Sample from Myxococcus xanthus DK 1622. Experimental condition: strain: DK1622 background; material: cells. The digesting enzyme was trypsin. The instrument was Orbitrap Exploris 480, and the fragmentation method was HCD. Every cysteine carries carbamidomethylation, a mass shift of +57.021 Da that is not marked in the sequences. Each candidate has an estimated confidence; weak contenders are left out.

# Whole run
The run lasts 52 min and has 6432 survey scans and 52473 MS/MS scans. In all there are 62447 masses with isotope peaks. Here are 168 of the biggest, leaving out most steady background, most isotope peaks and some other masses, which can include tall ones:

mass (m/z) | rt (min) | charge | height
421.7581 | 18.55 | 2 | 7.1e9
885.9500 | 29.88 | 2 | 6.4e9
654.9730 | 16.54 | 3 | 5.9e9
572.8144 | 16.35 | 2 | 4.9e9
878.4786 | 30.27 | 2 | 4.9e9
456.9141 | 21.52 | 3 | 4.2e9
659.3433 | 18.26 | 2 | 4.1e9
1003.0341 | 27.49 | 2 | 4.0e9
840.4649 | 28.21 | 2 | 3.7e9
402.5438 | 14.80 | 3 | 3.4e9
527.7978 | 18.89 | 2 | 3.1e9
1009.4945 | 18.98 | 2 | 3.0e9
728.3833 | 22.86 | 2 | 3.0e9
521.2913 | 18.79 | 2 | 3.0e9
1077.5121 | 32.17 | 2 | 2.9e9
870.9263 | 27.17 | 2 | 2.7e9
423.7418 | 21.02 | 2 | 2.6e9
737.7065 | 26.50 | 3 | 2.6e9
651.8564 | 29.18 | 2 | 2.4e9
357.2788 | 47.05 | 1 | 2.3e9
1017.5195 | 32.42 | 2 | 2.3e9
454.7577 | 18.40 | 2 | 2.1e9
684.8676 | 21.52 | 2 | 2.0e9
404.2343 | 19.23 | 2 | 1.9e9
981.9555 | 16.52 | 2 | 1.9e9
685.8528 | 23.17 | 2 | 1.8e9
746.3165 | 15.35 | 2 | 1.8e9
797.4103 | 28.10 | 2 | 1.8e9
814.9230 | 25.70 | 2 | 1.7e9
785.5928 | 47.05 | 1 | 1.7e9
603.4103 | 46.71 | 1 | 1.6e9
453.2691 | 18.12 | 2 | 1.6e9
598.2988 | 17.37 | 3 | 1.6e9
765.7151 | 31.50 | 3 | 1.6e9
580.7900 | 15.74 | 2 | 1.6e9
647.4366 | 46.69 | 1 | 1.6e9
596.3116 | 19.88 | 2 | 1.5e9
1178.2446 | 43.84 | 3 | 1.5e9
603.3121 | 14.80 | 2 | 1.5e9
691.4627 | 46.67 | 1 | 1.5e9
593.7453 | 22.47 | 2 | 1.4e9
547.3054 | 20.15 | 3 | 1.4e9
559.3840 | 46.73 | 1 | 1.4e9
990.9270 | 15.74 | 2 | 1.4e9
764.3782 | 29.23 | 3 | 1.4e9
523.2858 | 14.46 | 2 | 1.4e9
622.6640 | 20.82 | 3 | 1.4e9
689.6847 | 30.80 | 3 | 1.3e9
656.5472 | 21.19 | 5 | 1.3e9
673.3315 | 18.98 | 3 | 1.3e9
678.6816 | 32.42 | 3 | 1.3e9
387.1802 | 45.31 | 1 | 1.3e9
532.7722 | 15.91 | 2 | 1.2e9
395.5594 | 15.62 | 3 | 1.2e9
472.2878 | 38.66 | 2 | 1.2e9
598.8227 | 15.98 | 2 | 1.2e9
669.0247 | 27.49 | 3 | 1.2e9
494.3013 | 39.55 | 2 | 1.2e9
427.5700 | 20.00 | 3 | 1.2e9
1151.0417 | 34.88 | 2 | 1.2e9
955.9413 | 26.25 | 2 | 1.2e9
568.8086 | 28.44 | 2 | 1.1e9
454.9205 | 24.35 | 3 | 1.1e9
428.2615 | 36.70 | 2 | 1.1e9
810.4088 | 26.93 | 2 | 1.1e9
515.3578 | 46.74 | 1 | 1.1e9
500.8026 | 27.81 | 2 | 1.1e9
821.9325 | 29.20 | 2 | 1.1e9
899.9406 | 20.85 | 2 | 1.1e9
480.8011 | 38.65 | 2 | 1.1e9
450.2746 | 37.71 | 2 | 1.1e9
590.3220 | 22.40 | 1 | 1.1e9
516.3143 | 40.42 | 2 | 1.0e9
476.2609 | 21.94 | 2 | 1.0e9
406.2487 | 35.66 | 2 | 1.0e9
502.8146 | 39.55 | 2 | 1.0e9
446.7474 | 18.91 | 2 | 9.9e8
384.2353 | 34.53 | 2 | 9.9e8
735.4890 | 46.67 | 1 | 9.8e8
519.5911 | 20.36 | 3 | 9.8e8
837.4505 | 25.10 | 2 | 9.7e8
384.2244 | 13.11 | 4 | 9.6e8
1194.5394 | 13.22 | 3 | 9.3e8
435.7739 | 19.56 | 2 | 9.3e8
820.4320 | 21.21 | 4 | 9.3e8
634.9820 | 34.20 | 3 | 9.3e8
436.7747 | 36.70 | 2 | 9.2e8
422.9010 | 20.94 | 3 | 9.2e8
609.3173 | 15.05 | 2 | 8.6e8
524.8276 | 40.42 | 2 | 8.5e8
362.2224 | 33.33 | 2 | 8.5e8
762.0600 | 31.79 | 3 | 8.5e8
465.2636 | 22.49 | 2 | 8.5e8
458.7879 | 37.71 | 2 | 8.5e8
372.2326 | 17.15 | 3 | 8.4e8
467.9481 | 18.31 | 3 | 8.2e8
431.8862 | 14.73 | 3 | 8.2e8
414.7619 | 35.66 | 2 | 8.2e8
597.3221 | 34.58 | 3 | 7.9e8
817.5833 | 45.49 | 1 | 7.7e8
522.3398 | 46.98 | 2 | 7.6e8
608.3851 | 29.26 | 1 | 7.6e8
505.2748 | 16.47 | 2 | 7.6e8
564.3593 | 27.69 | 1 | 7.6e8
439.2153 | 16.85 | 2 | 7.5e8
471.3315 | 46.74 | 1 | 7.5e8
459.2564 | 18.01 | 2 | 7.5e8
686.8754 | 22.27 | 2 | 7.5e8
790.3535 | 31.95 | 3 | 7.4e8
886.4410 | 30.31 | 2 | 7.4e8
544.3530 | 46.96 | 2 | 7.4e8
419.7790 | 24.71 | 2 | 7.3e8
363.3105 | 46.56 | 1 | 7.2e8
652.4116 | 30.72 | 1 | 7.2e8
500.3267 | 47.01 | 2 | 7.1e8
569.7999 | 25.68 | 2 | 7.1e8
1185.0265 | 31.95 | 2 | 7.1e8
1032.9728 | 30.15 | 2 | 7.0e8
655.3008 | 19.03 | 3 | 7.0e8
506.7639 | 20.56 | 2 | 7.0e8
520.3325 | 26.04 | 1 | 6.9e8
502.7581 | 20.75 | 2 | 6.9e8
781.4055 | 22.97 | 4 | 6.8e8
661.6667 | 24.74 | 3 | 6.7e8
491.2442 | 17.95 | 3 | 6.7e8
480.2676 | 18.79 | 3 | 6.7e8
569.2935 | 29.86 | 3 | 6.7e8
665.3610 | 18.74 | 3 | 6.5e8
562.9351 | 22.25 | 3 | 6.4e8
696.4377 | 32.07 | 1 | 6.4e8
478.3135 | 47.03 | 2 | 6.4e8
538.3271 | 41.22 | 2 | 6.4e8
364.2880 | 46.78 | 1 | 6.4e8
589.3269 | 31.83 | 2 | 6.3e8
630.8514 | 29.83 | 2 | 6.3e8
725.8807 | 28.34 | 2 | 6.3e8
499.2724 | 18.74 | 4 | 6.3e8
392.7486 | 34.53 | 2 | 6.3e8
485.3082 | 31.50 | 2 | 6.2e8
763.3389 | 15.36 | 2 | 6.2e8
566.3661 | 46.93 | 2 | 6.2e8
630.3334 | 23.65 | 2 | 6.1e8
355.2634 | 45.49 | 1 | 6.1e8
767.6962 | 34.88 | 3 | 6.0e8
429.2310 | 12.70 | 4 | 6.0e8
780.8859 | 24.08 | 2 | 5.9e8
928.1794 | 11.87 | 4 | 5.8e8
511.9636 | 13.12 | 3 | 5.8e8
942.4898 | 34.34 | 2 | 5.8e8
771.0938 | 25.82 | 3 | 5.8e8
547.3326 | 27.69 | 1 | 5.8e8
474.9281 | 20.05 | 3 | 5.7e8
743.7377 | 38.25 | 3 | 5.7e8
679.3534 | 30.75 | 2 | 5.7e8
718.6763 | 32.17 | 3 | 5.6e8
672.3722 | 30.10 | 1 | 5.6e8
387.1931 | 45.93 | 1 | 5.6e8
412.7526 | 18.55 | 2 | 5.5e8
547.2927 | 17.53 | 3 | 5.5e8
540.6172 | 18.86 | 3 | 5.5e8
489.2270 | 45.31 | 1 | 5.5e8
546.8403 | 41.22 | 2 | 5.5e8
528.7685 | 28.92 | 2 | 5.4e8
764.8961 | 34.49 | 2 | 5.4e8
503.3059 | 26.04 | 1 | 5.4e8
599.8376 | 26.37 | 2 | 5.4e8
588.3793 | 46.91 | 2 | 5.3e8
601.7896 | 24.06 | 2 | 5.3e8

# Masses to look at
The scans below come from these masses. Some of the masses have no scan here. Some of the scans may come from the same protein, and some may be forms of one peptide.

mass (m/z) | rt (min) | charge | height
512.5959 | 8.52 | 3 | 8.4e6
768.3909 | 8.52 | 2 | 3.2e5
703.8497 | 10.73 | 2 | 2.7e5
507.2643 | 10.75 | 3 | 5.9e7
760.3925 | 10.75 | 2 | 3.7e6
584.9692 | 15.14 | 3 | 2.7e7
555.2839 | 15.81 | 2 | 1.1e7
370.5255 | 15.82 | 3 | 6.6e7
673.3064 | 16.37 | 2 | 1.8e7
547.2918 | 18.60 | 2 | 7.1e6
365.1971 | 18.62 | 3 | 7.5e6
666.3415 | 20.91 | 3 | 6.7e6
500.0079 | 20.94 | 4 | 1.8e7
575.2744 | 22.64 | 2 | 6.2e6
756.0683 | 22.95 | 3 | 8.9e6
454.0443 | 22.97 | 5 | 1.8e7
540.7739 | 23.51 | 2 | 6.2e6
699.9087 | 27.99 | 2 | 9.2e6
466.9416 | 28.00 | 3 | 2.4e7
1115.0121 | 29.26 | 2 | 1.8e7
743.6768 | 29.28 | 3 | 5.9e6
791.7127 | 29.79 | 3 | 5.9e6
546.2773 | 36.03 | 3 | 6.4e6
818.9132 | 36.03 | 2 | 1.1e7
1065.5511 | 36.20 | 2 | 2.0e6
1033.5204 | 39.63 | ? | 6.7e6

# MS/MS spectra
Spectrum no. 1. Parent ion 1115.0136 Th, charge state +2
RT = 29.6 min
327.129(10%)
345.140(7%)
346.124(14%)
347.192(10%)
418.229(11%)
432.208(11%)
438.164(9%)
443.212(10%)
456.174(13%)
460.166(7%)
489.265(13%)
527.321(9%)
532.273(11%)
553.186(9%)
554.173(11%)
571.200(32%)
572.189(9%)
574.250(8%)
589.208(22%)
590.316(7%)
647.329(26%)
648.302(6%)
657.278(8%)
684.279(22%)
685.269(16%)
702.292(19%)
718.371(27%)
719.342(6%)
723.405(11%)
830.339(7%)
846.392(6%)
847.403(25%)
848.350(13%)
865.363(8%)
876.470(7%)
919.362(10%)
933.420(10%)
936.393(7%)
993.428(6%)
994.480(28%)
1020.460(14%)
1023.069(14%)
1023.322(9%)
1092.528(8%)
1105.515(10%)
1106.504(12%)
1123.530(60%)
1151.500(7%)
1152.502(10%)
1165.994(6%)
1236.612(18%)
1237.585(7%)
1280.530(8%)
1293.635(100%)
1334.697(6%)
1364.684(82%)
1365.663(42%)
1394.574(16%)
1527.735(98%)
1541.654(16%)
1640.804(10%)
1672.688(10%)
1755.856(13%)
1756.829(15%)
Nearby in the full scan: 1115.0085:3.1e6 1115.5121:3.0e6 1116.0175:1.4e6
Annotated peaks: 347.192 (y_3), 418.229 (y_4), 489.265 (y_5), 590.316 (y_6), 647.329 (y_7), 718.371 (y_8), 847.403 (y_9), 994.480 (y_10), 1123.530 (y_11), 1236.612 (y_12), 1293.635 (y_13), 1364.684 (y_14), 1527.735 (y_15), 1640.804 (y_16), 1755.856 (y_17), 345.140 (b_3), 589.208 (b_5), 702.292 (b_6), 865.363 (b_7), 936.393 (b_8), 993.428 (b_9), 1106.504 (b_10), 1105.515 (y_11-18), 327.129 (b_3-18), 456.174 (b_4-18), 571.200 (b_5-18), 572.189 (b_5-17), 684.279 (b_6-18), 685.269 (b_6-17), 919.362 (b_8-17), 346.124 (internal TED), 460.166 (internal NTED)
Likeliest peptide: ENTEDIYAGIEFEAGTAAAEK (almost certain, 99%)

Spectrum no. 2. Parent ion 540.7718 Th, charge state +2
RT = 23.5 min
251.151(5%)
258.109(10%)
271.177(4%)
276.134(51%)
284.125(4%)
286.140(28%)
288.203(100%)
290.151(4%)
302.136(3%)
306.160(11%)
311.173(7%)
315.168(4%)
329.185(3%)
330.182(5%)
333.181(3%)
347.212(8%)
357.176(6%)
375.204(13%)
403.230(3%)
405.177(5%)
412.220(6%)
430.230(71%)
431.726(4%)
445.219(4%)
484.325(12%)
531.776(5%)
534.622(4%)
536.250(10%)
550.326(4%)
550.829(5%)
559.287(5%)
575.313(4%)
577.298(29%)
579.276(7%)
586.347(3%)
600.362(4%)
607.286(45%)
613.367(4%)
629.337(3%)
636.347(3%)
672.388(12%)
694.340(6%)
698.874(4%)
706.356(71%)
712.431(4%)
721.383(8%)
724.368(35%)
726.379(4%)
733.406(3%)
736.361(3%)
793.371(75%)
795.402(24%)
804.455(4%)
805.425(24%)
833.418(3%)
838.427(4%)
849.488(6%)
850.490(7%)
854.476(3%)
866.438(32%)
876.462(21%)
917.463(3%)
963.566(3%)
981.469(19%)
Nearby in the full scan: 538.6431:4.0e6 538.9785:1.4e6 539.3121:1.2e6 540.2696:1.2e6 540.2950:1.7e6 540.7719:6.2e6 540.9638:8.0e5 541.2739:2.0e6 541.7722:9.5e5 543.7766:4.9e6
Annotated peaks: 333.181 (y_3), 430.230 (y_4), 577.298 (y_5), 724.368 (y_6), 795.402 (y_7), 866.438 (y_8), 981.469 (y_9), 286.140 (b_3), 357.176 (b_4), 315.168 (y_3-18), 412.220 (y_4-18), 559.287 (y_5-18), 706.356 (y_6-18), 329.185 (a_4), 258.109 (internal DAA), 284.125 (internal PEG), 290.151 (internal AAF), 405.177 (internal DAAF)
Likeliest peptide: VDAAFFPEGK (almost certain, 99%)
Further peaks fit a co-eluting peptide: EFGSVHLHVEPVIR, 3+, precursor 540.30. Ions: 288.203 (y_2), 484.325 (y_4), 613.367 (y_5), 712.431 (y_6), 849.488 (y_7)

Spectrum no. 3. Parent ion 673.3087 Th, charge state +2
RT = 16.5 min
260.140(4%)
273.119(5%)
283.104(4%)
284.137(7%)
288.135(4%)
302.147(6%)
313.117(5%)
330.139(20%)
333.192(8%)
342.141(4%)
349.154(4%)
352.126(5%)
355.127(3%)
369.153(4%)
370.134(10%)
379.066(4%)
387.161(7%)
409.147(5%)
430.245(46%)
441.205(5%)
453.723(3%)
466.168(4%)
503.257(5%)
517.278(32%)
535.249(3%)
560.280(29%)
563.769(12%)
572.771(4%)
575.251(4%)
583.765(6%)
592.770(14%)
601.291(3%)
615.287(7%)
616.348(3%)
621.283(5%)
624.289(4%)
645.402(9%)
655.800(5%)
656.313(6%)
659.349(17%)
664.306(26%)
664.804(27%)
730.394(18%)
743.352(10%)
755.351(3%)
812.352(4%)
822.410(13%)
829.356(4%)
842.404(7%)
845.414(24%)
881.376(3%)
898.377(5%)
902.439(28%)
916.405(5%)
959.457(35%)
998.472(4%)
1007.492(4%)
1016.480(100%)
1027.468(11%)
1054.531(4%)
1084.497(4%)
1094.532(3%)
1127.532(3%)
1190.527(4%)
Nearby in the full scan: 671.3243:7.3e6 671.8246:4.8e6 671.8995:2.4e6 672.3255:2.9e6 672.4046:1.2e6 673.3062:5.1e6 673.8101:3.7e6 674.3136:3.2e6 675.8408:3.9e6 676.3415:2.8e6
Annotated peaks: nothing assigned
Likeliest peptide: none found

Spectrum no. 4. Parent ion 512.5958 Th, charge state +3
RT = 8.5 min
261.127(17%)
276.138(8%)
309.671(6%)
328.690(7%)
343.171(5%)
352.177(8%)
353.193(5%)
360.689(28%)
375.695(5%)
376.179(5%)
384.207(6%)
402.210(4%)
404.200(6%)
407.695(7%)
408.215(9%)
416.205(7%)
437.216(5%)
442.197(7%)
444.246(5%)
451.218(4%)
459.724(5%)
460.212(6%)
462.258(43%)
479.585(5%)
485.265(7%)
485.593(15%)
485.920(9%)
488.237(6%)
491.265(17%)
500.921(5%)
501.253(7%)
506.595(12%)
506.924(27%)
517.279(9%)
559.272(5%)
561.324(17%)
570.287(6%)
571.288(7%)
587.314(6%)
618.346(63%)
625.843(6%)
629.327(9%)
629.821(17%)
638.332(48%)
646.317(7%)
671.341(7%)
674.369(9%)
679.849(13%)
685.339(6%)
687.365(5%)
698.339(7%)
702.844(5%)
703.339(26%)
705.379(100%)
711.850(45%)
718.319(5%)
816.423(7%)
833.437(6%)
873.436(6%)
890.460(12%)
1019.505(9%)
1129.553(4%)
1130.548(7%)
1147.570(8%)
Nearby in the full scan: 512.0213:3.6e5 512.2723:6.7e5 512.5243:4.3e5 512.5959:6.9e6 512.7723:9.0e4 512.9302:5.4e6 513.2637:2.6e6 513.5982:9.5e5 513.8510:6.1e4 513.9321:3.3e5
Annotated peaks: 462.258 (y_4), 561.324 (y_5), 618.346 (y_6), 705.379 (y_7), 353.193 (y_7(2+)), 833.437 (y_8), 890.460 (y_9), 1019.505 (y_10), 1147.570 (y_11), 638.332 (y_12(2+)), 711.850 (y_13(2+)), 261.127 (b_2), 517.279 (b_4), 646.317 (b_5), 703.339 (b_6), 352.177 (b_6(2+)), 416.205 (b_7(2+)), 459.724 (b_8(2+)), 488.237 (b_9(2+)), 444.246 (y_4-18), 687.365 (y_7-18), 816.423 (y_8-17), 408.215 (y_8-18(2+)), 873.436 (y_9-17), 437.216 (y_9-17(2+)), 501.253 (y_10-18(2+)), 1129.553 (y_11-18), 1130.548 (y_11-17), 629.327 (y_12-18(2+)), 629.821 (y_12-17(2+)), 679.849 (y_13-64(2+)), 702.844 (y_13-18(2+)), 685.339 (b_6-18), 343.171 (b_6-18(2+)), 407.695 (b_7-17(2+)), 491.265 (p-64(3+)), 506.595 (p-18(3+)), 506.924 (p-17(3+)), 276.138 (internal M(+15.99)K), 404.200 (internal M(+15.99)KQ)
Likeliest peptide: LM(+15.99)KQEGQSGVSEVK (almost certain, 99%)

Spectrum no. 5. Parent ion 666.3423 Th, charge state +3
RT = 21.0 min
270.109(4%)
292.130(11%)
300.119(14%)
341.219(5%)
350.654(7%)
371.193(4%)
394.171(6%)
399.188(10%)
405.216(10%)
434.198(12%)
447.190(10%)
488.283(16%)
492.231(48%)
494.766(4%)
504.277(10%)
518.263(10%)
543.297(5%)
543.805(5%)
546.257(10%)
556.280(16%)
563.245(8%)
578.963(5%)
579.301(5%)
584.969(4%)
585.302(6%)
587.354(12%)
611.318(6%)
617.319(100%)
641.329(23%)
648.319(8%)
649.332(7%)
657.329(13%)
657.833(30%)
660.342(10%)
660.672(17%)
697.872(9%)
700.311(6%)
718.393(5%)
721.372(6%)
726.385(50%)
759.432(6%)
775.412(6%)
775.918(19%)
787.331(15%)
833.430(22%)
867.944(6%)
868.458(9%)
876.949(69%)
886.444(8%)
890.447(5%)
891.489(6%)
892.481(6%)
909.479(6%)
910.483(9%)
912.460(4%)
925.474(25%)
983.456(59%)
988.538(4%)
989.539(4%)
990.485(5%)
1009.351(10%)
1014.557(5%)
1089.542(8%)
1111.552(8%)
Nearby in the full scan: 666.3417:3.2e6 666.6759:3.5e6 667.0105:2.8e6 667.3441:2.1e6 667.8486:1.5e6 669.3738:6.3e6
Annotated peaks: 434.198 (y_4), 563.245 (y_5), 700.311 (y_6), 350.654 (y_6(2+)), 787.331 (y_7), 394.171 (y_7(2+)), 983.456 (y_9), 492.231 (y_9(2+)), 1111.552 (y_10), 556.280 (y_10(2+)), 641.329 (y_12(2+)), 697.872 (y_13(2+)), 726.385 (y_14(2+)), 775.918 (y_15(2+)), 833.430 (y_16(2+)), 876.949 (y_17(2+)), 584.969 (y_17(3+)), 925.474 (y_18(2+)), 617.319 (y_18(3+)), 447.190 (b_4), 546.257 (b_5), 1014.557 (b_10), 867.944 (y_17-18(2+)), 868.458 (b_9-18), 518.263 (a_5), 660.342 (p-18(3+)), 660.672 (p-17(3+)), 300.119 (internal PSD), 341.219 (internal GLGI), 399.188 (internal PSDV), 585.302 (y_17(3+) iso1)
Likeliest peptide: FPSDVGLGIKPVSHEGSDR (almost certain, 99%)

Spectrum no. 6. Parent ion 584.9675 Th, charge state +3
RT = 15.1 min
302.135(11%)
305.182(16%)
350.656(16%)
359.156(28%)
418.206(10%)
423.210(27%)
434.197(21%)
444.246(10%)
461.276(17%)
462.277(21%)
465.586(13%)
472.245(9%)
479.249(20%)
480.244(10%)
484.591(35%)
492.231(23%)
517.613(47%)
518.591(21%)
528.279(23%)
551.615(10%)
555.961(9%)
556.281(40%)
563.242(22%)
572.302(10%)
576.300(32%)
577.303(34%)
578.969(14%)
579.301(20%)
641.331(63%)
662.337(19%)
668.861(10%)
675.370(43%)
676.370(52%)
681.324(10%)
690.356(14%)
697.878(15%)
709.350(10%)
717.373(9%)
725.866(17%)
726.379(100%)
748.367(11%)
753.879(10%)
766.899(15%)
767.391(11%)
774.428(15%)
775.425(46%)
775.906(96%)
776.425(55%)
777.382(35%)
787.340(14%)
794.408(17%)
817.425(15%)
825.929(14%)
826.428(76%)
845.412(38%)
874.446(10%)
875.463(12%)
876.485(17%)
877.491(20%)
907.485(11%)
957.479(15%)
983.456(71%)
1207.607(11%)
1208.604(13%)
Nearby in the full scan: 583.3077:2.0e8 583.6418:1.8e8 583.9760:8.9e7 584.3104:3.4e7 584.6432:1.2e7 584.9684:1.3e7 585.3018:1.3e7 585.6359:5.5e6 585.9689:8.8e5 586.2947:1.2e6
Against scan 5, this peptide measures about 244.12 Da lighter. Shared peaks include that scan's y_7, y_9, y_9(2+), y_10(2+), y_12(2+), y_13(2+), y_14(2+) and y_15(2+). Moved by the same mass: that scan's b_5 to 302.135 (b_3 here).
Annotated peaks: 434.197 (y_4), 563.242 (y_5), 350.656 (y_6(2+)), 787.340 (y_7), 983.456 (y_9), 492.231 (y_9(2+)), 556.281 (y_10(2+)), 641.331 (y_12(2+)), 697.878 (y_13(2+)), 726.379 (y_14(2+)), 484.591 (y_14(3+)), 775.906 (y_15(2+)), 517.613 (y_15(3+)), 555.961 (y_16(3+)), 302.135 (b_3), 359.156 (b_4), 472.245 (b_5), 1207.607 (y_11-17), 717.373 (y_14-18(2+)), 766.899 (y_15-18(2+)), 767.391 (y_15-17(2+)), 444.246 (a_5), 578.969 (p-18(3+)), 579.301 (p-17(3+)), 1208.604 (y_11-17 iso1)
Likeliest peptide: SDVGLGIKPVSHEGSDR (almost certain, 99%)

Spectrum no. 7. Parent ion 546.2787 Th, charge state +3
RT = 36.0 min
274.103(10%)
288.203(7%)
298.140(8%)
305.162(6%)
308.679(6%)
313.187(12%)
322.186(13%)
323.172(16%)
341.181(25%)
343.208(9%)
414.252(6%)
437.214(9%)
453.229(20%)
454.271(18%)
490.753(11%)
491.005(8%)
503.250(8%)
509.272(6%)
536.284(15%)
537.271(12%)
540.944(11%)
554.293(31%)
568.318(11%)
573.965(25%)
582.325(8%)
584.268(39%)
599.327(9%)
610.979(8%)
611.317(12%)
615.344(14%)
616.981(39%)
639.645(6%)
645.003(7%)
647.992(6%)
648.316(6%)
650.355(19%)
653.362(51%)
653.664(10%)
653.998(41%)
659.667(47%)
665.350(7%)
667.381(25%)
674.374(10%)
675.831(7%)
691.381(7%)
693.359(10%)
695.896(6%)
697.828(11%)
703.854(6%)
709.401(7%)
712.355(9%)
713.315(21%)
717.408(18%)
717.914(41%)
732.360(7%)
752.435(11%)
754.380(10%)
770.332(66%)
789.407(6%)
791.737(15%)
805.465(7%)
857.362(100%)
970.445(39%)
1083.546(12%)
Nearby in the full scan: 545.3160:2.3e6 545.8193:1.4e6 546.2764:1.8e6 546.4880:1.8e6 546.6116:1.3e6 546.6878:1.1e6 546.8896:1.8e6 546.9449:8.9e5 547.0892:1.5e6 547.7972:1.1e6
Annotated peaks: 322.186 (y_2), 453.229 (y_3), 584.268 (y_4), 713.315 (y_5), 770.332 (y_6), 857.362 (y_7), 970.445 (y_8), 1083.546 (y_9), 712.355 (y_13(2+)), 554.293 (b_6), 667.381 (b_7), 305.162 (y_2-17), 703.854 (y_13-17(2+)), 437.214 (b_5-18), 536.284 (b_6-18), 537.271 (b_6-17), 650.355 (b_7-17), 274.103 (internal SGE), 341.181 (internal PGSV)
Likeliest peptide: VNPGSVILSGEMMFR (almost certain, 99%)

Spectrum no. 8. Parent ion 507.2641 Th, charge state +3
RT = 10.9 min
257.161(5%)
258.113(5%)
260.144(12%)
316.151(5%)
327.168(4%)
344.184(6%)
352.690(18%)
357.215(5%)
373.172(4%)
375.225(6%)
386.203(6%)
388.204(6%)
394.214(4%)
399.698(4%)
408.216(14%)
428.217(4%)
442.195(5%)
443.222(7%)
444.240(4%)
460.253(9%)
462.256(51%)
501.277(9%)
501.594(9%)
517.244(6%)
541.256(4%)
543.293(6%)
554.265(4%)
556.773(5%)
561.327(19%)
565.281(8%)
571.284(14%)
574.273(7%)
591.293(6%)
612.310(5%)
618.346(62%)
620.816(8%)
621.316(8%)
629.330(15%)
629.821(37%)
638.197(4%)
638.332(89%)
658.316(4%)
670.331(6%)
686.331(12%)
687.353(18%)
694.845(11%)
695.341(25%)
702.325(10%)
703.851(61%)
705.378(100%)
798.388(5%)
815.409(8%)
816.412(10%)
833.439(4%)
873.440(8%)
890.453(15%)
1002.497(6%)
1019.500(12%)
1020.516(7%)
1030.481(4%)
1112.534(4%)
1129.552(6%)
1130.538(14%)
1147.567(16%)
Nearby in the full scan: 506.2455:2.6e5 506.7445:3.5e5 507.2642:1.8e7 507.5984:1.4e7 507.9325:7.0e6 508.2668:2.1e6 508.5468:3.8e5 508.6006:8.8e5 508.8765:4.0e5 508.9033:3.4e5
Compared with scan 4, this peptide measures about 16.00 Da lighter. Recurring here: scan 4's y_5, y_6, y_7, y_8, y_9, y_10, y_11 and y_12(2+). Shifted by that mass, divided by the ion's charge: that scan's b_4 to 501.277, b_6 to 687.353, b_6(2+) to 344.184, y_13(2+) to 703.851.
Annotated peaks: 375.225 (y_3), 462.256 (y_4), 561.327 (y_5), 618.346 (y_6), 705.378 (y_7), 833.439 (y_8), 890.453 (y_9), 1019.500 (y_10), 1147.567 (y_11), 574.273 (y_11(2+)), 638.332 (y_12(2+)), 703.851 (y_13(2+)), 501.277 (b_4), 687.353 (b_6), 344.184 (b_6(2+)), 815.409 (b_7), 357.215 (y_3-18), 444.240 (y_4-18), 816.412 (y_8-17), 408.216 (y_8-18(2+)), 873.440 (y_9-17), 1129.552 (y_11-18), 1130.538 (y_11-17), 565.281 (y_11-18(2+)), 629.330 (y_12-18(2+)), 629.821 (y_12-17(2+)), 694.845 (y_13-18(2+)), 695.341 (y_13-17(2+)), 612.310 (b_5-18), 670.331 (b_6-17), 798.388 (b_7-17), 399.698 (b_7-17(2+)), 501.594 (p-17(3+)), 257.161 (internal KQ), 260.144 (internal MK), 316.151 (internal VSE), 373.172 (internal GVSE), 386.203 (internal KQE), 388.204 (internal MKQ), 443.222 (internal KQEG), 517.244 (internal MKQE)
Likeliest peptide: LMKQEGQSGVSEVK (almost certain, 99%)

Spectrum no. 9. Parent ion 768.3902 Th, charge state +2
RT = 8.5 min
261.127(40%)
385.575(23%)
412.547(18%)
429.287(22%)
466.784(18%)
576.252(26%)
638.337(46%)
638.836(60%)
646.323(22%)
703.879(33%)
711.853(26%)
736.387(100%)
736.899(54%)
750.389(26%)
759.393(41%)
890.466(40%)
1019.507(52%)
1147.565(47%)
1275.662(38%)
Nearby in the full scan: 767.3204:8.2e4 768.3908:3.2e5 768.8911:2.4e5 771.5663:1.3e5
Same neutral mass as scan 4, at another charge and at about the same time. Shared peaks include scan 4's b_2, b_5, y_9, y_10, y_11, y_12(2+) and y_13(2+).
Annotated peaks: 890.466 (y_9), 1019.507 (y_10), 1147.565 (y_11), 1275.662 (y_12), 638.337 (y_12(2+)), 711.853 (y_13(2+)), 261.127 (b_2), 646.323 (b_5), 759.393 (p-18(2+)), 638.836 (y_12(2+) iso1)
Likeliest peptide: LM(+15.99)KQEGQSGVSEVK (highly likely, 90%)

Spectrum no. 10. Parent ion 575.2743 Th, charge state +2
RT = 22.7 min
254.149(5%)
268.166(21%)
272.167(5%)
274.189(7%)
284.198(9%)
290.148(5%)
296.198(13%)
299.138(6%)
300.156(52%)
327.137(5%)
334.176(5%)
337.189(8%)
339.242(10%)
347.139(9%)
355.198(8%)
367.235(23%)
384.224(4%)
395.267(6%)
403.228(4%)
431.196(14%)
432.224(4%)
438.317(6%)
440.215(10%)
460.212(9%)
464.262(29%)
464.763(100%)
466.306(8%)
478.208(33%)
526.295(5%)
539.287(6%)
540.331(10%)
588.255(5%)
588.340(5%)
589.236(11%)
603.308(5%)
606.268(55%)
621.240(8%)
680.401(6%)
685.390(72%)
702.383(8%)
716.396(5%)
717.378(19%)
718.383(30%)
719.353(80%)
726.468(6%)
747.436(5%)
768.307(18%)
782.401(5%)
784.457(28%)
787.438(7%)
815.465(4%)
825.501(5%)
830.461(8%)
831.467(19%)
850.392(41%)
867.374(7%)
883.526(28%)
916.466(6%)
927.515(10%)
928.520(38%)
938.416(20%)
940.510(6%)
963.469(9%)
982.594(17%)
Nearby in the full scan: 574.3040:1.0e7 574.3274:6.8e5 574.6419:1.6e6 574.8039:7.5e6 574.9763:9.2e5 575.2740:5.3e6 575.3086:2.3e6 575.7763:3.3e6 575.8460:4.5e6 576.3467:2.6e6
Annotated peaks: 290.148 (y_2), 478.208 (y_4), 606.268 (y_5), 719.353 (y_6), 850.392 (y_7), 963.469 (y_8), 300.156 (b_3), 431.196 (b_4), 588.255 (y_5-18), 589.236 (y_5-17)
Likeliest peptide: ADLMIQGMDR (almost certain, 99%)

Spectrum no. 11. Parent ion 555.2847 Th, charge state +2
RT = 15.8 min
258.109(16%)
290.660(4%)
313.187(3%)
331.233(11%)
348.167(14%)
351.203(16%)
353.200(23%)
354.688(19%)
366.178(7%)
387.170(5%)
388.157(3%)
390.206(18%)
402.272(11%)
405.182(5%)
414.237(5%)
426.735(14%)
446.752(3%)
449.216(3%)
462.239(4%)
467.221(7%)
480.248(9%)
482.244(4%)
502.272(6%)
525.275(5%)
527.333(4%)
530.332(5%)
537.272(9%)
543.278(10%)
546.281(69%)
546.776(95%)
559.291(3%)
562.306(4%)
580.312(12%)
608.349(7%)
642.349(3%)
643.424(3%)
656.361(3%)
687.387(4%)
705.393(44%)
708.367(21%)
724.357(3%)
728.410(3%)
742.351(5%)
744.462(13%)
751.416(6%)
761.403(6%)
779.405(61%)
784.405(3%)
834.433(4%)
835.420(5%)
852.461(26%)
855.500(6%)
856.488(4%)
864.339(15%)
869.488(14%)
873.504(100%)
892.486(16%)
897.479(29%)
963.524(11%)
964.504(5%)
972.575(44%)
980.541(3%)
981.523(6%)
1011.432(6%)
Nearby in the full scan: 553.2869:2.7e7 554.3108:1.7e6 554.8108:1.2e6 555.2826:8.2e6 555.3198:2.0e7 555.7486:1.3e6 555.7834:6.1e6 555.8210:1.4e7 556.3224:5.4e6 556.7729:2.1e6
Annotated peaks: 351.203 (y_3), 480.248 (y_4), 608.349 (y_5), 705.393 (y_6), 353.200 (y_6(2+)), 852.461 (y_7), 426.735 (y_7(2+)), 981.523 (y_8), 258.109 (b_2), 405.182 (b_3), 462.239 (y_4-18), 687.387 (y_6-18), 482.244 (y_8-18(2+)), 387.170 (b_3-18), 388.157 (b_3-17), 742.351 (b_6-17), 546.281 (p-18(2+)), 546.776 (p-17(2+)), 559.291 (internal PKEFG)
Likeliest peptide: QEFPKEFGK (almost certain, 99%)
Further peaks fit a co-eluting peptide: HVETLQAIAK, 2+, precursor 555.32. Ions: 331.233 (y_3), 366.178 (b_3), 402.272 (y_4), 530.332 (y_5), 580.312 (b_5), 708.367 (b_6), 744.462 (y_7), 779.405 (b_7), 873.504 (y_8), 892.486 (b_8), 963.524 (b_9), 972.575 (y_9)

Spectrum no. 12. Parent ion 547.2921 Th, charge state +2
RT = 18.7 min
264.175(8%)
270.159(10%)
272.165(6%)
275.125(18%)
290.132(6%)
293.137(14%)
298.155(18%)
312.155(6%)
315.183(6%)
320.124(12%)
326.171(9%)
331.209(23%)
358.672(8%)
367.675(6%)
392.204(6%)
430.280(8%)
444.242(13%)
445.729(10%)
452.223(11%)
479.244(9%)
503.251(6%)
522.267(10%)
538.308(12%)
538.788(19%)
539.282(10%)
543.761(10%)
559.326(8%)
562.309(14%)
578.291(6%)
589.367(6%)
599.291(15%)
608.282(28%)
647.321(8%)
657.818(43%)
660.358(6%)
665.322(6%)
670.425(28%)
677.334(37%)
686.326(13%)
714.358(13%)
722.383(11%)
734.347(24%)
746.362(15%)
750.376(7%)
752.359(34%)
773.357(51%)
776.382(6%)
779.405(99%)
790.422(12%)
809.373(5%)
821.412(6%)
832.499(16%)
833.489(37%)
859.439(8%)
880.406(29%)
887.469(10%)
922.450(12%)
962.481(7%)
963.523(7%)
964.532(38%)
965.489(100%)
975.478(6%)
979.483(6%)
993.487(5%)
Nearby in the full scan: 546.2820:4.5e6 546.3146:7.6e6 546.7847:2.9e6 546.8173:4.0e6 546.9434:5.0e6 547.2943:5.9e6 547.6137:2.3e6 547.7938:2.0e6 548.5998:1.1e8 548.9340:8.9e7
Annotated peaks: 430.280 (y_4), 559.326 (y_5), 722.383 (y_6), 779.405 (y_7), 965.489 (y_8), 315.183 (b_2), 298.155 (b_2-17), 538.788 (p-17(2+))
Likeliest peptide: KWGYELAAR (almost certain, 99%)
Further peaks fit a co-eluting peptide: KAYGSASSPIDGLVHH, 3+, precursor 546.94. Ions: 293.137 (y_2), 392.204 (y_3), 562.309 (y_5), 752.359 (b_8), 790.422 (y_7)

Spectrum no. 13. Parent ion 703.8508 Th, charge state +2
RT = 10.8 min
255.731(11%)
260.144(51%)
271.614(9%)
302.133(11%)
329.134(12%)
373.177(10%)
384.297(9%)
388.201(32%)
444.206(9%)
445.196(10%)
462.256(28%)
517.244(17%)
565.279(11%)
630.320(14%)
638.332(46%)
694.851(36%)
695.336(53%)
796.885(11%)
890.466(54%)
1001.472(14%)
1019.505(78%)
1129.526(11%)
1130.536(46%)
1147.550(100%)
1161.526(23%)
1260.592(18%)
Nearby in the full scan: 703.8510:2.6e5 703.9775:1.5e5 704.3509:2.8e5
Relative to scan 8, the neutral mass is about 113.08 Da lighter. The two peak together, so the shorter may have broken off the longer in the ion source. Shared peaks include that scan's y_4, y_9, y_10, y_11 and y_12(2+). Moved by the same mass: that scan's b_4 to 388.201 (b_3 here).
Annotated peaks: 462.256 (y_4), 890.466 (y_9), 1019.505 (y_10), 1147.550 (y_11), 638.332 (y_12(2+)), 260.144 (b_2), 388.201 (b_3), 517.244 (b_4), 1161.526 (b_11), 1260.592 (b_12), 1130.536 (y_11-17), 565.279 (y_11-18(2+)), 694.851 (p-18(2+)), 695.336 (p-17(2+))
Likeliest peptide: MKQEGQSGVSEVK (almost certain, 99%)

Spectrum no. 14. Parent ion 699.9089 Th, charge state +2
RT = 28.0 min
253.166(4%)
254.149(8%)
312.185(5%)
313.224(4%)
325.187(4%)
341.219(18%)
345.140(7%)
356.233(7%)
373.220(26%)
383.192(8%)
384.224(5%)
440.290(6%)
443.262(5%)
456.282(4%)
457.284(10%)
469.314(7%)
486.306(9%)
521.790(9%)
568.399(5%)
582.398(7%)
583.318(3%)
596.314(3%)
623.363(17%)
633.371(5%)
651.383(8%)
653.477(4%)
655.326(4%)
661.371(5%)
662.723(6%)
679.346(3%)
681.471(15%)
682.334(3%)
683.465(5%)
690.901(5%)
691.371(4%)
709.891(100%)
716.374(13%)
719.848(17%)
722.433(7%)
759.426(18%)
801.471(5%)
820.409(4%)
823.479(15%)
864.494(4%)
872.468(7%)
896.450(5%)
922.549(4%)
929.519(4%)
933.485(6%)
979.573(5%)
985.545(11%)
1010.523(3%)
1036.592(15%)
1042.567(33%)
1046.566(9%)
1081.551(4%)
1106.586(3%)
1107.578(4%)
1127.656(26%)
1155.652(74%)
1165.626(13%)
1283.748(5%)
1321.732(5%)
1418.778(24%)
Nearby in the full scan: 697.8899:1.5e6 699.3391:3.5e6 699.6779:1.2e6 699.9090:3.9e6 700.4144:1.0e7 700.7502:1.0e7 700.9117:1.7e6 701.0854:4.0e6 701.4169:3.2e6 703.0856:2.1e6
Annotated peaks: 443.262 (y_9(2+)), 716.374 (b_6), 872.468 (b_8), 985.545 (b_9), 1042.567 (b_10), 521.790 (b_10(2+)), 1155.652 (b_11), 1283.748 (b_12), 253.166 (b_2-17), 633.371 (b_12-18(2+)), 1127.656 (a_11), 690.901 (p-18(2+)), 341.219 (internal GLGI)
Likeliest peptide: IRFPSDVGLGIKP (almost certain, 99%)

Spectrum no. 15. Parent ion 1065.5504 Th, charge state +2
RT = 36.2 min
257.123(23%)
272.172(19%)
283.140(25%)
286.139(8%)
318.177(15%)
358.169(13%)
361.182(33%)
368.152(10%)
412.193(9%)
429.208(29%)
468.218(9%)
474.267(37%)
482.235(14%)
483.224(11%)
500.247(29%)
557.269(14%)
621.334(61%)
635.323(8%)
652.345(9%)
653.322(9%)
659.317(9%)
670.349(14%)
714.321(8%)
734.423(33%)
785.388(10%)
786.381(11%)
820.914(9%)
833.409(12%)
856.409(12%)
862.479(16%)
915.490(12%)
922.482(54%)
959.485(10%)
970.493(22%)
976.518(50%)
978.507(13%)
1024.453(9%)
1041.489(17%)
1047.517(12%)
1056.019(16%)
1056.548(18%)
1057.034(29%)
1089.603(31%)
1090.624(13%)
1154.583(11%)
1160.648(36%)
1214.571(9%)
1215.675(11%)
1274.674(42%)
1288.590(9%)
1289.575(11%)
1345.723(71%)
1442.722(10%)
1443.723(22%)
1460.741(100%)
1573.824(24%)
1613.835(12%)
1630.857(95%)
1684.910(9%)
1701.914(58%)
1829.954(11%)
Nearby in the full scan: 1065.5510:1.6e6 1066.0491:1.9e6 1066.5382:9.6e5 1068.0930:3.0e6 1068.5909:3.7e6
Annotated peaks: 361.182 (y_3), 474.267 (y_4), 621.334 (y_5), 734.423 (y_6), 862.479 (y_7), 976.518 (y_8), 1089.603 (y_9), 1160.648 (y_10), 1274.674 (y_11), 1345.723 (y_12), 1460.741 (y_13), 1573.824 (y_14), 1630.857 (y_15), 1701.914 (y_16), 1829.954 (y_17), 915.490 (y_17(2+)), 429.208 (b_4), 500.247 (b_5), 557.269 (b_6), 670.349 (b_7), 785.388 (b_8), 856.409 (b_9), 1041.489 (b_11), 1154.583 (b_12), 959.485 (y_8-17), 1442.722 (y_13-18), 1443.723 (y_13-17), 1613.835 (y_15-17), 970.493 (y_18-18(2+)), 283.140 (b_3-18), 482.235 (b_5-18), 483.224 (b_5-17), 652.345 (b_7-18), 653.322 (b_7-17), 1024.453 (b_11-17), 1056.548 (p-18(2+)), 1057.034 (p-17(2+)), 257.123 (internal QQ), 286.139 (internal GLD)
Likeliest peptide: ATQQAGLDANALNQLFLDAR (almost certain, 99%)

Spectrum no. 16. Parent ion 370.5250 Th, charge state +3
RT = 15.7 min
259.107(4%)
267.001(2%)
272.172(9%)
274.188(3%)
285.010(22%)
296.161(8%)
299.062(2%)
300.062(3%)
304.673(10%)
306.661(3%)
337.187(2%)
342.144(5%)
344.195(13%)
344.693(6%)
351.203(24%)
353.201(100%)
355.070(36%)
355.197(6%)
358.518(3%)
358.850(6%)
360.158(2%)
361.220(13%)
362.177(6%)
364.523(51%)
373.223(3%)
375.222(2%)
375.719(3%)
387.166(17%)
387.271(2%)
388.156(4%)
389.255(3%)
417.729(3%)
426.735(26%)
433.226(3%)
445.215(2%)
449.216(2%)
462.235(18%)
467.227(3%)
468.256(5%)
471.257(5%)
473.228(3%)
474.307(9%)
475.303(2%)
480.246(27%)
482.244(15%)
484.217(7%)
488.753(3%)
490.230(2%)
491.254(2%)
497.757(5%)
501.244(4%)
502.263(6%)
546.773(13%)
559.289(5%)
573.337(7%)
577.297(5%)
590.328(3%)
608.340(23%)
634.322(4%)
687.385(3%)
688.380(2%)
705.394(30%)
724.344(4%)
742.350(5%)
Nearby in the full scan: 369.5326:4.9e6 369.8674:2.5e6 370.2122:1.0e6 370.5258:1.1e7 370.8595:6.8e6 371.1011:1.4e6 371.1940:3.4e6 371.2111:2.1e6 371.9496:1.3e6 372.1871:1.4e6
The same neutral mass as scan 11, at another charge and at about the same time. Shared peaks include scan 11's y_3, y_4, y_5, y_6, y_6(2+) and y_7(2+).
Annotated peaks: 351.203 (y_3), 480.246 (y_4), 608.340 (y_5), 304.673 (y_5(2+)), 705.394 (y_6), 353.201 (y_6(2+)), 426.735 (y_7(2+)), 491.254 (y_8(2+)), 462.235 (y_4-18), 590.328 (y_5-18), 296.161 (y_5-17(2+)), 687.385 (y_6-18), 344.195 (y_6-18(2+)), 417.729 (y_7-18(2+)), 387.166 (b_3-18), 484.217 (b_4-18), 306.661 (b_5-18(2+)), 473.228 (b_8-18(2+)), 364.523 (p-18(3+)), 337.187 (internal PKE-18), 355.197 (internal PKE), 373.223 (internal FPK), 502.263 (internal EFPK), 559.289 (internal PKEFG)
Likeliest peptide: QEFPKEFGK (almost certain, 99%)

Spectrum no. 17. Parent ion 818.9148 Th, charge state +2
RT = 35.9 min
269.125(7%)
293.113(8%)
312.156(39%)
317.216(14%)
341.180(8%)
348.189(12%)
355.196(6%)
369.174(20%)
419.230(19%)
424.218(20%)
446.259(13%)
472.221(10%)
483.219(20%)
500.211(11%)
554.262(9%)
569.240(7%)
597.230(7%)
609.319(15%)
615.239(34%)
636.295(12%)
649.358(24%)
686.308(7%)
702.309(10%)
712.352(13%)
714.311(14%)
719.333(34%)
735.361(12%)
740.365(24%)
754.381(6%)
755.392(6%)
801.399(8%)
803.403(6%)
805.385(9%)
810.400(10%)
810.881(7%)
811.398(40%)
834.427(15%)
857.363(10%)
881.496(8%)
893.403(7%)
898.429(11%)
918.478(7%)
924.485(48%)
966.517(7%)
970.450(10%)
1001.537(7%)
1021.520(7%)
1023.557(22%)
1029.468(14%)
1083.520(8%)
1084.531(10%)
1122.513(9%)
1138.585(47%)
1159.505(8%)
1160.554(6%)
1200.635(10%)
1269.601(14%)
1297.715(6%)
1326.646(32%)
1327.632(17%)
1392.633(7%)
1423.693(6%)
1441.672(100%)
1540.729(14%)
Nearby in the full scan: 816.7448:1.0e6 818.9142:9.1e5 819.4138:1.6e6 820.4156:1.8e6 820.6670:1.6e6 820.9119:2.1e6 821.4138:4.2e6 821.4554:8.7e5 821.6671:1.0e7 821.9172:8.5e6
The same neutral mass as scan 7, in a different charge state and at about the same time. Recurring here: scan 7's y_7, y_8 and y_13(2+).
Annotated peaks: 857.363 (y_7), 970.450 (y_8), 1083.520 (y_9), 1269.601 (y_11), 1326.646 (y_12), 1423.693 (y_13), 712.352 (y_13(2+)), 649.358 (b_7-18), 810.400 (p-17(2+)), 1084.531 (y_9 iso1)
Likeliest peptide: VNPGSVILSGEMMFR (highly likely, 90%)

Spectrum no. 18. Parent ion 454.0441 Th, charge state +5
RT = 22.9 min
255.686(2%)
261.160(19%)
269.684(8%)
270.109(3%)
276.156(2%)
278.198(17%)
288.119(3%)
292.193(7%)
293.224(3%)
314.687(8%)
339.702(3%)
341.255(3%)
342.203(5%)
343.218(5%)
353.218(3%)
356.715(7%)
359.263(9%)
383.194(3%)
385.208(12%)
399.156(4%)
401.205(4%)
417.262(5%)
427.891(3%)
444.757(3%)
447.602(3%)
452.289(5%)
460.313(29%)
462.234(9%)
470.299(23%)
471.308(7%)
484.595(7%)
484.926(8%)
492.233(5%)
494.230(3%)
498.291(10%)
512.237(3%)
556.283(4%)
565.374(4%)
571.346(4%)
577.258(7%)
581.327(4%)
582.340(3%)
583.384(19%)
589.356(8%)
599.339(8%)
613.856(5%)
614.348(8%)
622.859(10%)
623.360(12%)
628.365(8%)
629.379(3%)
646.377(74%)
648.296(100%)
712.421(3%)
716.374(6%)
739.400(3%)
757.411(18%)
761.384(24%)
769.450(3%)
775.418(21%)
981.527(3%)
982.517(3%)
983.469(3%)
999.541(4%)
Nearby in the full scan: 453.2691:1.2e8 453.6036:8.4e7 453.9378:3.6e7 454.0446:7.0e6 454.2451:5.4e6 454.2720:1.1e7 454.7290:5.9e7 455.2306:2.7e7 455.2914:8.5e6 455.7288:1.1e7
Against scan 5, this peptide measures about 269.18 Da heavier. Shared peaks include that scan's y_9(2+) and y_10(2+). Shifted by that mass: scan 5's b_4 to 716.374 (b_6 here).
Annotated peaks: 492.233 (y_9(2+)), 556.283 (y_10(2+)), 427.891 (y_12(3+)), 484.595 (y_14(3+)), 417.262 (b_3), 716.374 (b_6), 484.926 (y_14(3+) iso1)
Likeliest peptide: IRFPSDVGLGIKPVSHEGSDR (highly likely, 90%)
Further peaks fit a co-eluting peptide: LKVELEGETIVK, 3+, precursor 453.27. Ions: 341.255 (b_3), 460.313 (y_4), 470.299 (b_4), 583.384 (b_5), 589.356 (y_5), 646.377 (y_6), 769.450 (b_7), 775.418 (y_7), 999.541 (b_9)

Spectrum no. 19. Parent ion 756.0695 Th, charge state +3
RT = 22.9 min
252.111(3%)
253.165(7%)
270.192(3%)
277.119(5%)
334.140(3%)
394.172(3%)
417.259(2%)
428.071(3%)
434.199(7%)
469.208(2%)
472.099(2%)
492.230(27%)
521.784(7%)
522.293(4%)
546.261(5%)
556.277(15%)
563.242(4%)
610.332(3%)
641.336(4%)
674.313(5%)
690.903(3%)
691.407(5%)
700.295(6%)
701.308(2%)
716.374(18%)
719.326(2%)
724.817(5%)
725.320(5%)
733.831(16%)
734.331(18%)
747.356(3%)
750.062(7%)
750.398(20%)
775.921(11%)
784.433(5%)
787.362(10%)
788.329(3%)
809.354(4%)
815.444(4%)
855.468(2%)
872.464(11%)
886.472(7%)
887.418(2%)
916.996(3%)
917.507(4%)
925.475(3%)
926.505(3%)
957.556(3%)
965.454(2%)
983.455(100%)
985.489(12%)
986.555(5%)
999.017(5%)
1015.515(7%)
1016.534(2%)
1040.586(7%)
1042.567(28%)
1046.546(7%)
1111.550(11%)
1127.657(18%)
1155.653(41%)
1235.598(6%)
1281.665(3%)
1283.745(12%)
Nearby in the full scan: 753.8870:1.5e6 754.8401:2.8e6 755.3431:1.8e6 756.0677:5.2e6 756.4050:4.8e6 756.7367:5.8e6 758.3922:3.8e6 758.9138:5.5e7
Same neutral mass as scan 18, in a different charge state and at about the same time. Recurring here: that scan's b_3, b_6, y_9(2+) and y_10(2+).
Annotated peaks: 434.199 (y_4), 563.242 (y_5), 700.295 (y_6), 394.172 (y_7(2+)), 983.455 (y_9), 492.230 (y_9(2+)), 1111.550 (y_10), 556.277 (y_10(2+)), 1281.665 (y_12), 641.336 (y_12(2+)), 775.921 (y_15(2+)), 925.475 (y_18(2+)), 999.017 (y_19(2+)), 270.192 (b_2), 417.259 (b_3), 716.374 (b_6), 815.444 (b_7), 872.464 (b_8), 1042.567 (b_10), 521.784 (b_10(2+)), 1155.653 (b_11), 1283.745 (b_12), 690.903 (b_13(2+)), 916.996 (b_17(2+)), 1046.546 (b_20(2+)), 965.454 (y_9-18), 253.165 (b_2-17), 1127.657 (a_11), 750.062 (p-18(3+)), 750.398 (p-17(3+)), 691.407 (b_13(2+) iso1)
Likeliest peptide: IRFPSDVGLGIKPVSHEGSDR (almost certain, 99%)
Further peaks fit a co-eluting peptide: FEGYEVLQAQDGR, 2+, precursor 756.36. Ions: 277.119 (b_2), 334.140 (b_3), 546.261 (y_5), 886.472 (y_8), 1015.515 (y_9), 1235.598 (y_11)

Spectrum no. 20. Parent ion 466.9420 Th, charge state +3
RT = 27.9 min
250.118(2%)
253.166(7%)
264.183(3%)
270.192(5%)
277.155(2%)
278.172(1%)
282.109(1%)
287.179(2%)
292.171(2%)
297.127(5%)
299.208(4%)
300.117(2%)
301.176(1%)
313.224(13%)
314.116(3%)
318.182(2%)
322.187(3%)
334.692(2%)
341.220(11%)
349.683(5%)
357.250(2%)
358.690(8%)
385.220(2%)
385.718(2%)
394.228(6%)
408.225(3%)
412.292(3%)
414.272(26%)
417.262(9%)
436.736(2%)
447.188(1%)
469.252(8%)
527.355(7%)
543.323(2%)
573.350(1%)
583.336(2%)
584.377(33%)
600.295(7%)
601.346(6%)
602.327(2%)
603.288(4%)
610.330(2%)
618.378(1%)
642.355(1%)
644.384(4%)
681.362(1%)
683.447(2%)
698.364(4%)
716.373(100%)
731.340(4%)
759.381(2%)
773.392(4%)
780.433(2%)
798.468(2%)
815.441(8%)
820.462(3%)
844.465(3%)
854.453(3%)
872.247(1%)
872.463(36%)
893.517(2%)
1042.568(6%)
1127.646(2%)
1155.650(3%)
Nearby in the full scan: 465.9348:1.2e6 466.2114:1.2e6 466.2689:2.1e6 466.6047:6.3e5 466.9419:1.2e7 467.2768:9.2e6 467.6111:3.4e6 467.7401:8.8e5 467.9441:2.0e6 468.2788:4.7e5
The same neutral mass as scan 14, at another charge and at about the same time. The peaks in common include scan 14's b_6, b_8, b_10 and b_11.
Annotated peaks: 357.250 (y_3), 414.272 (y_4), 527.355 (y_5), 264.183 (y_5(2+)), 584.377 (y_6), 683.447 (y_7), 798.468 (y_8), 270.192 (b_2), 417.262 (b_3), 601.346 (b_5), 301.176 (b_5(2+)), 716.373 (b_6), 358.690 (b_6(2+)), 815.441 (b_7), 408.225 (b_7(2+)), 872.463 (b_8), 436.736 (b_8(2+)), 1042.568 (b_10), 1155.650 (b_11), 253.166 (b_2-17), 583.336 (b_5-18), 292.171 (b_5-18(2+)), 698.364 (b_6-18), 349.683 (b_6-18(2+)), 854.453 (b_8-18), 573.350 (a_5), 844.465 (a_8), 282.109 (internal PSD-18), 299.208 (internal GIK), 300.117 (internal PSD), 341.220 (internal GLGI), 412.292 (internal LGIK), 447.188 (internal FPSD)
Likeliest peptide: IRFPSDVGLGIKP (almost certain, 99%)

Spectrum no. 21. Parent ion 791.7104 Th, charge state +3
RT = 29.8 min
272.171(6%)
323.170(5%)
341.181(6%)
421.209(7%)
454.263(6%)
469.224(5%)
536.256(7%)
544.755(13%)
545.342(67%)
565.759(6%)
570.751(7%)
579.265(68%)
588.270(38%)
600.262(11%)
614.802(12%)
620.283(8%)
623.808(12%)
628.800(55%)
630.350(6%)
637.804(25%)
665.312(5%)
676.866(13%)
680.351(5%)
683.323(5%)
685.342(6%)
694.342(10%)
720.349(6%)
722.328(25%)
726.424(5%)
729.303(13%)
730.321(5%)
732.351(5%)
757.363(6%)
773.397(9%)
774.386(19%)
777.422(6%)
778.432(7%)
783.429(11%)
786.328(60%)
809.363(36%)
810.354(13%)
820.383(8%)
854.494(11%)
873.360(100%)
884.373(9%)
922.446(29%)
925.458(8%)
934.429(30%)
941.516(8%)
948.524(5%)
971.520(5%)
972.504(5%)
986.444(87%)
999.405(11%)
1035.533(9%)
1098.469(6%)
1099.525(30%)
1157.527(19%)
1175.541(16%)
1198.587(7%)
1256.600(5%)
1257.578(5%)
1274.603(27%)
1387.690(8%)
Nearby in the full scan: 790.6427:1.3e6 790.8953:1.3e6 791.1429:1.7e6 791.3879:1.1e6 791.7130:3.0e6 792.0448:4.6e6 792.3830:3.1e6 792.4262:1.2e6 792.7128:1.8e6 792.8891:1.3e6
Annotated peaks: 469.224 (y_3), 600.262 (y_4), 729.303 (y_5), 786.328 (y_6), 873.360 (y_7), 986.444 (y_8), 1099.525 (y_9), 1198.587 (y_10), 720.349 (y_13(2+)), 820.383 (b_7), 934.429 (b_8), 544.755 (b_10(2+)), 1175.541 (b_11), 588.270 (b_11(2+)), 1274.603 (b_12), 637.804 (b_12(2+)), 1387.690 (b_13), 694.342 (b_13(2+)), 665.312 (y_5-64), 722.328 (y_6-64), 809.363 (y_7-64), 922.446 (y_8-64), 1035.533 (y_9-64), 1157.527 (b_11-18), 579.265 (b_11-18(2+)), 1256.600 (b_12-18), 1257.578 (b_12-17), 628.800 (b_12-18(2+)), 685.342 (b_13-18(2+)), 341.181 (internal PGSV), 454.263 (internal PGSVI)
Likeliest peptide: YADQDKVNPGSVILSGEMM(+15.99)FR (highly likely, 90%) or YADQDKVNPGSVILSGEM(+15.99)MFR (less likely, 10%)

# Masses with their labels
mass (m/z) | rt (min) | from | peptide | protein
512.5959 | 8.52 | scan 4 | LM(+15.99)KQEGQSGVSEVK | icd
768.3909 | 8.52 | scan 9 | LM(+15.99)KQEGQSGVSEVK | icd
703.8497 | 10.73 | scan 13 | MKQEGQSGVSEVK | icd
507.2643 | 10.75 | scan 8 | LMKQEGQSGVSEVK | icd
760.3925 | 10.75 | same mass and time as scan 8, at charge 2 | LMKQEGQSGVSEVK | icd
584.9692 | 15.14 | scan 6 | SDVGLGIKPVSHEGSDR | icd
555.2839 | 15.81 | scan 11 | QEFPKEFGK | icd
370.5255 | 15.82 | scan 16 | QEFPKEFGK | icd
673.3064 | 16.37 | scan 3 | unknown | -
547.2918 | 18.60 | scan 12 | KWGYELAAR | icd
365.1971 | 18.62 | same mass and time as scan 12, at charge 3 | KWGYELAAR | icd
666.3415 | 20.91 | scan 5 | FPSDVGLGIKPVSHEGSDR | icd
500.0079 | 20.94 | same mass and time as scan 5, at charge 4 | FPSDVGLGIKPVSHEGSDR | icd
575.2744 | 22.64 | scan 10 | ADLMIQGMDR | icd
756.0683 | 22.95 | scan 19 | IRFPSDVGLGIKPVSHEGSDR | icd
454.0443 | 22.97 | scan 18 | IRFPSDVGLGIKPVSHEGSDR | icd
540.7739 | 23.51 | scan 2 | VDAAFFPEGK | Putative NADH dehydrogenase/NAD(P)H nitroreductase MXAN_7067 (Q1CWP3)
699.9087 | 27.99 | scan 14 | IRFPSDVGLGIKP | icd
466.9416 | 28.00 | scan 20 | IRFPSDVGLGIKP | icd
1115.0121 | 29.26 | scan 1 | ENTEDIYAGIEFEAGTAAAEK | icd
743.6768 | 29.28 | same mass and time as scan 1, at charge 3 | ENTEDIYAGIEFEAGTAAAEK | icd
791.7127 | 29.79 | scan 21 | YADQDKVNPGSVILSGEMM(+15.99)FR (site uncertain) | icd
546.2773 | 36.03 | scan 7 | VNPGSVILSGEMMFR | icd
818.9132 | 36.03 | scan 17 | VNPGSVILSGEMMFR | icd
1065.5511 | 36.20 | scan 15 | ATQQAGLDANALNQLFLDAR | Putative NADH dehydrogenase/NAD(P)H nitroreductase MXAN_7067 (Q1CWP3)
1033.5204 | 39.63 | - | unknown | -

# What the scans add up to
- Scans 1, 4, 5, 6, 7, 8, 9, 10, 11, 12, 13, 14, 16, 17, 18, 19, 20 and 21: 12 peptides of Isocitrate dehydrogenase [NADP] (icd, Q1D6J3). These scans cover residues 148-168, 175-204, 239-247, 356-376, 384-393 and 407-420 of its 432 residues.
- Scans 2 and 15: 2 peptides of Putative NADH dehydrogenase/NAD(P)H nitroreductase MXAN_7067 (MXAN_7067, Q1CWP3). These scans cover residues 2-21 and 158-167 of its 200 residues.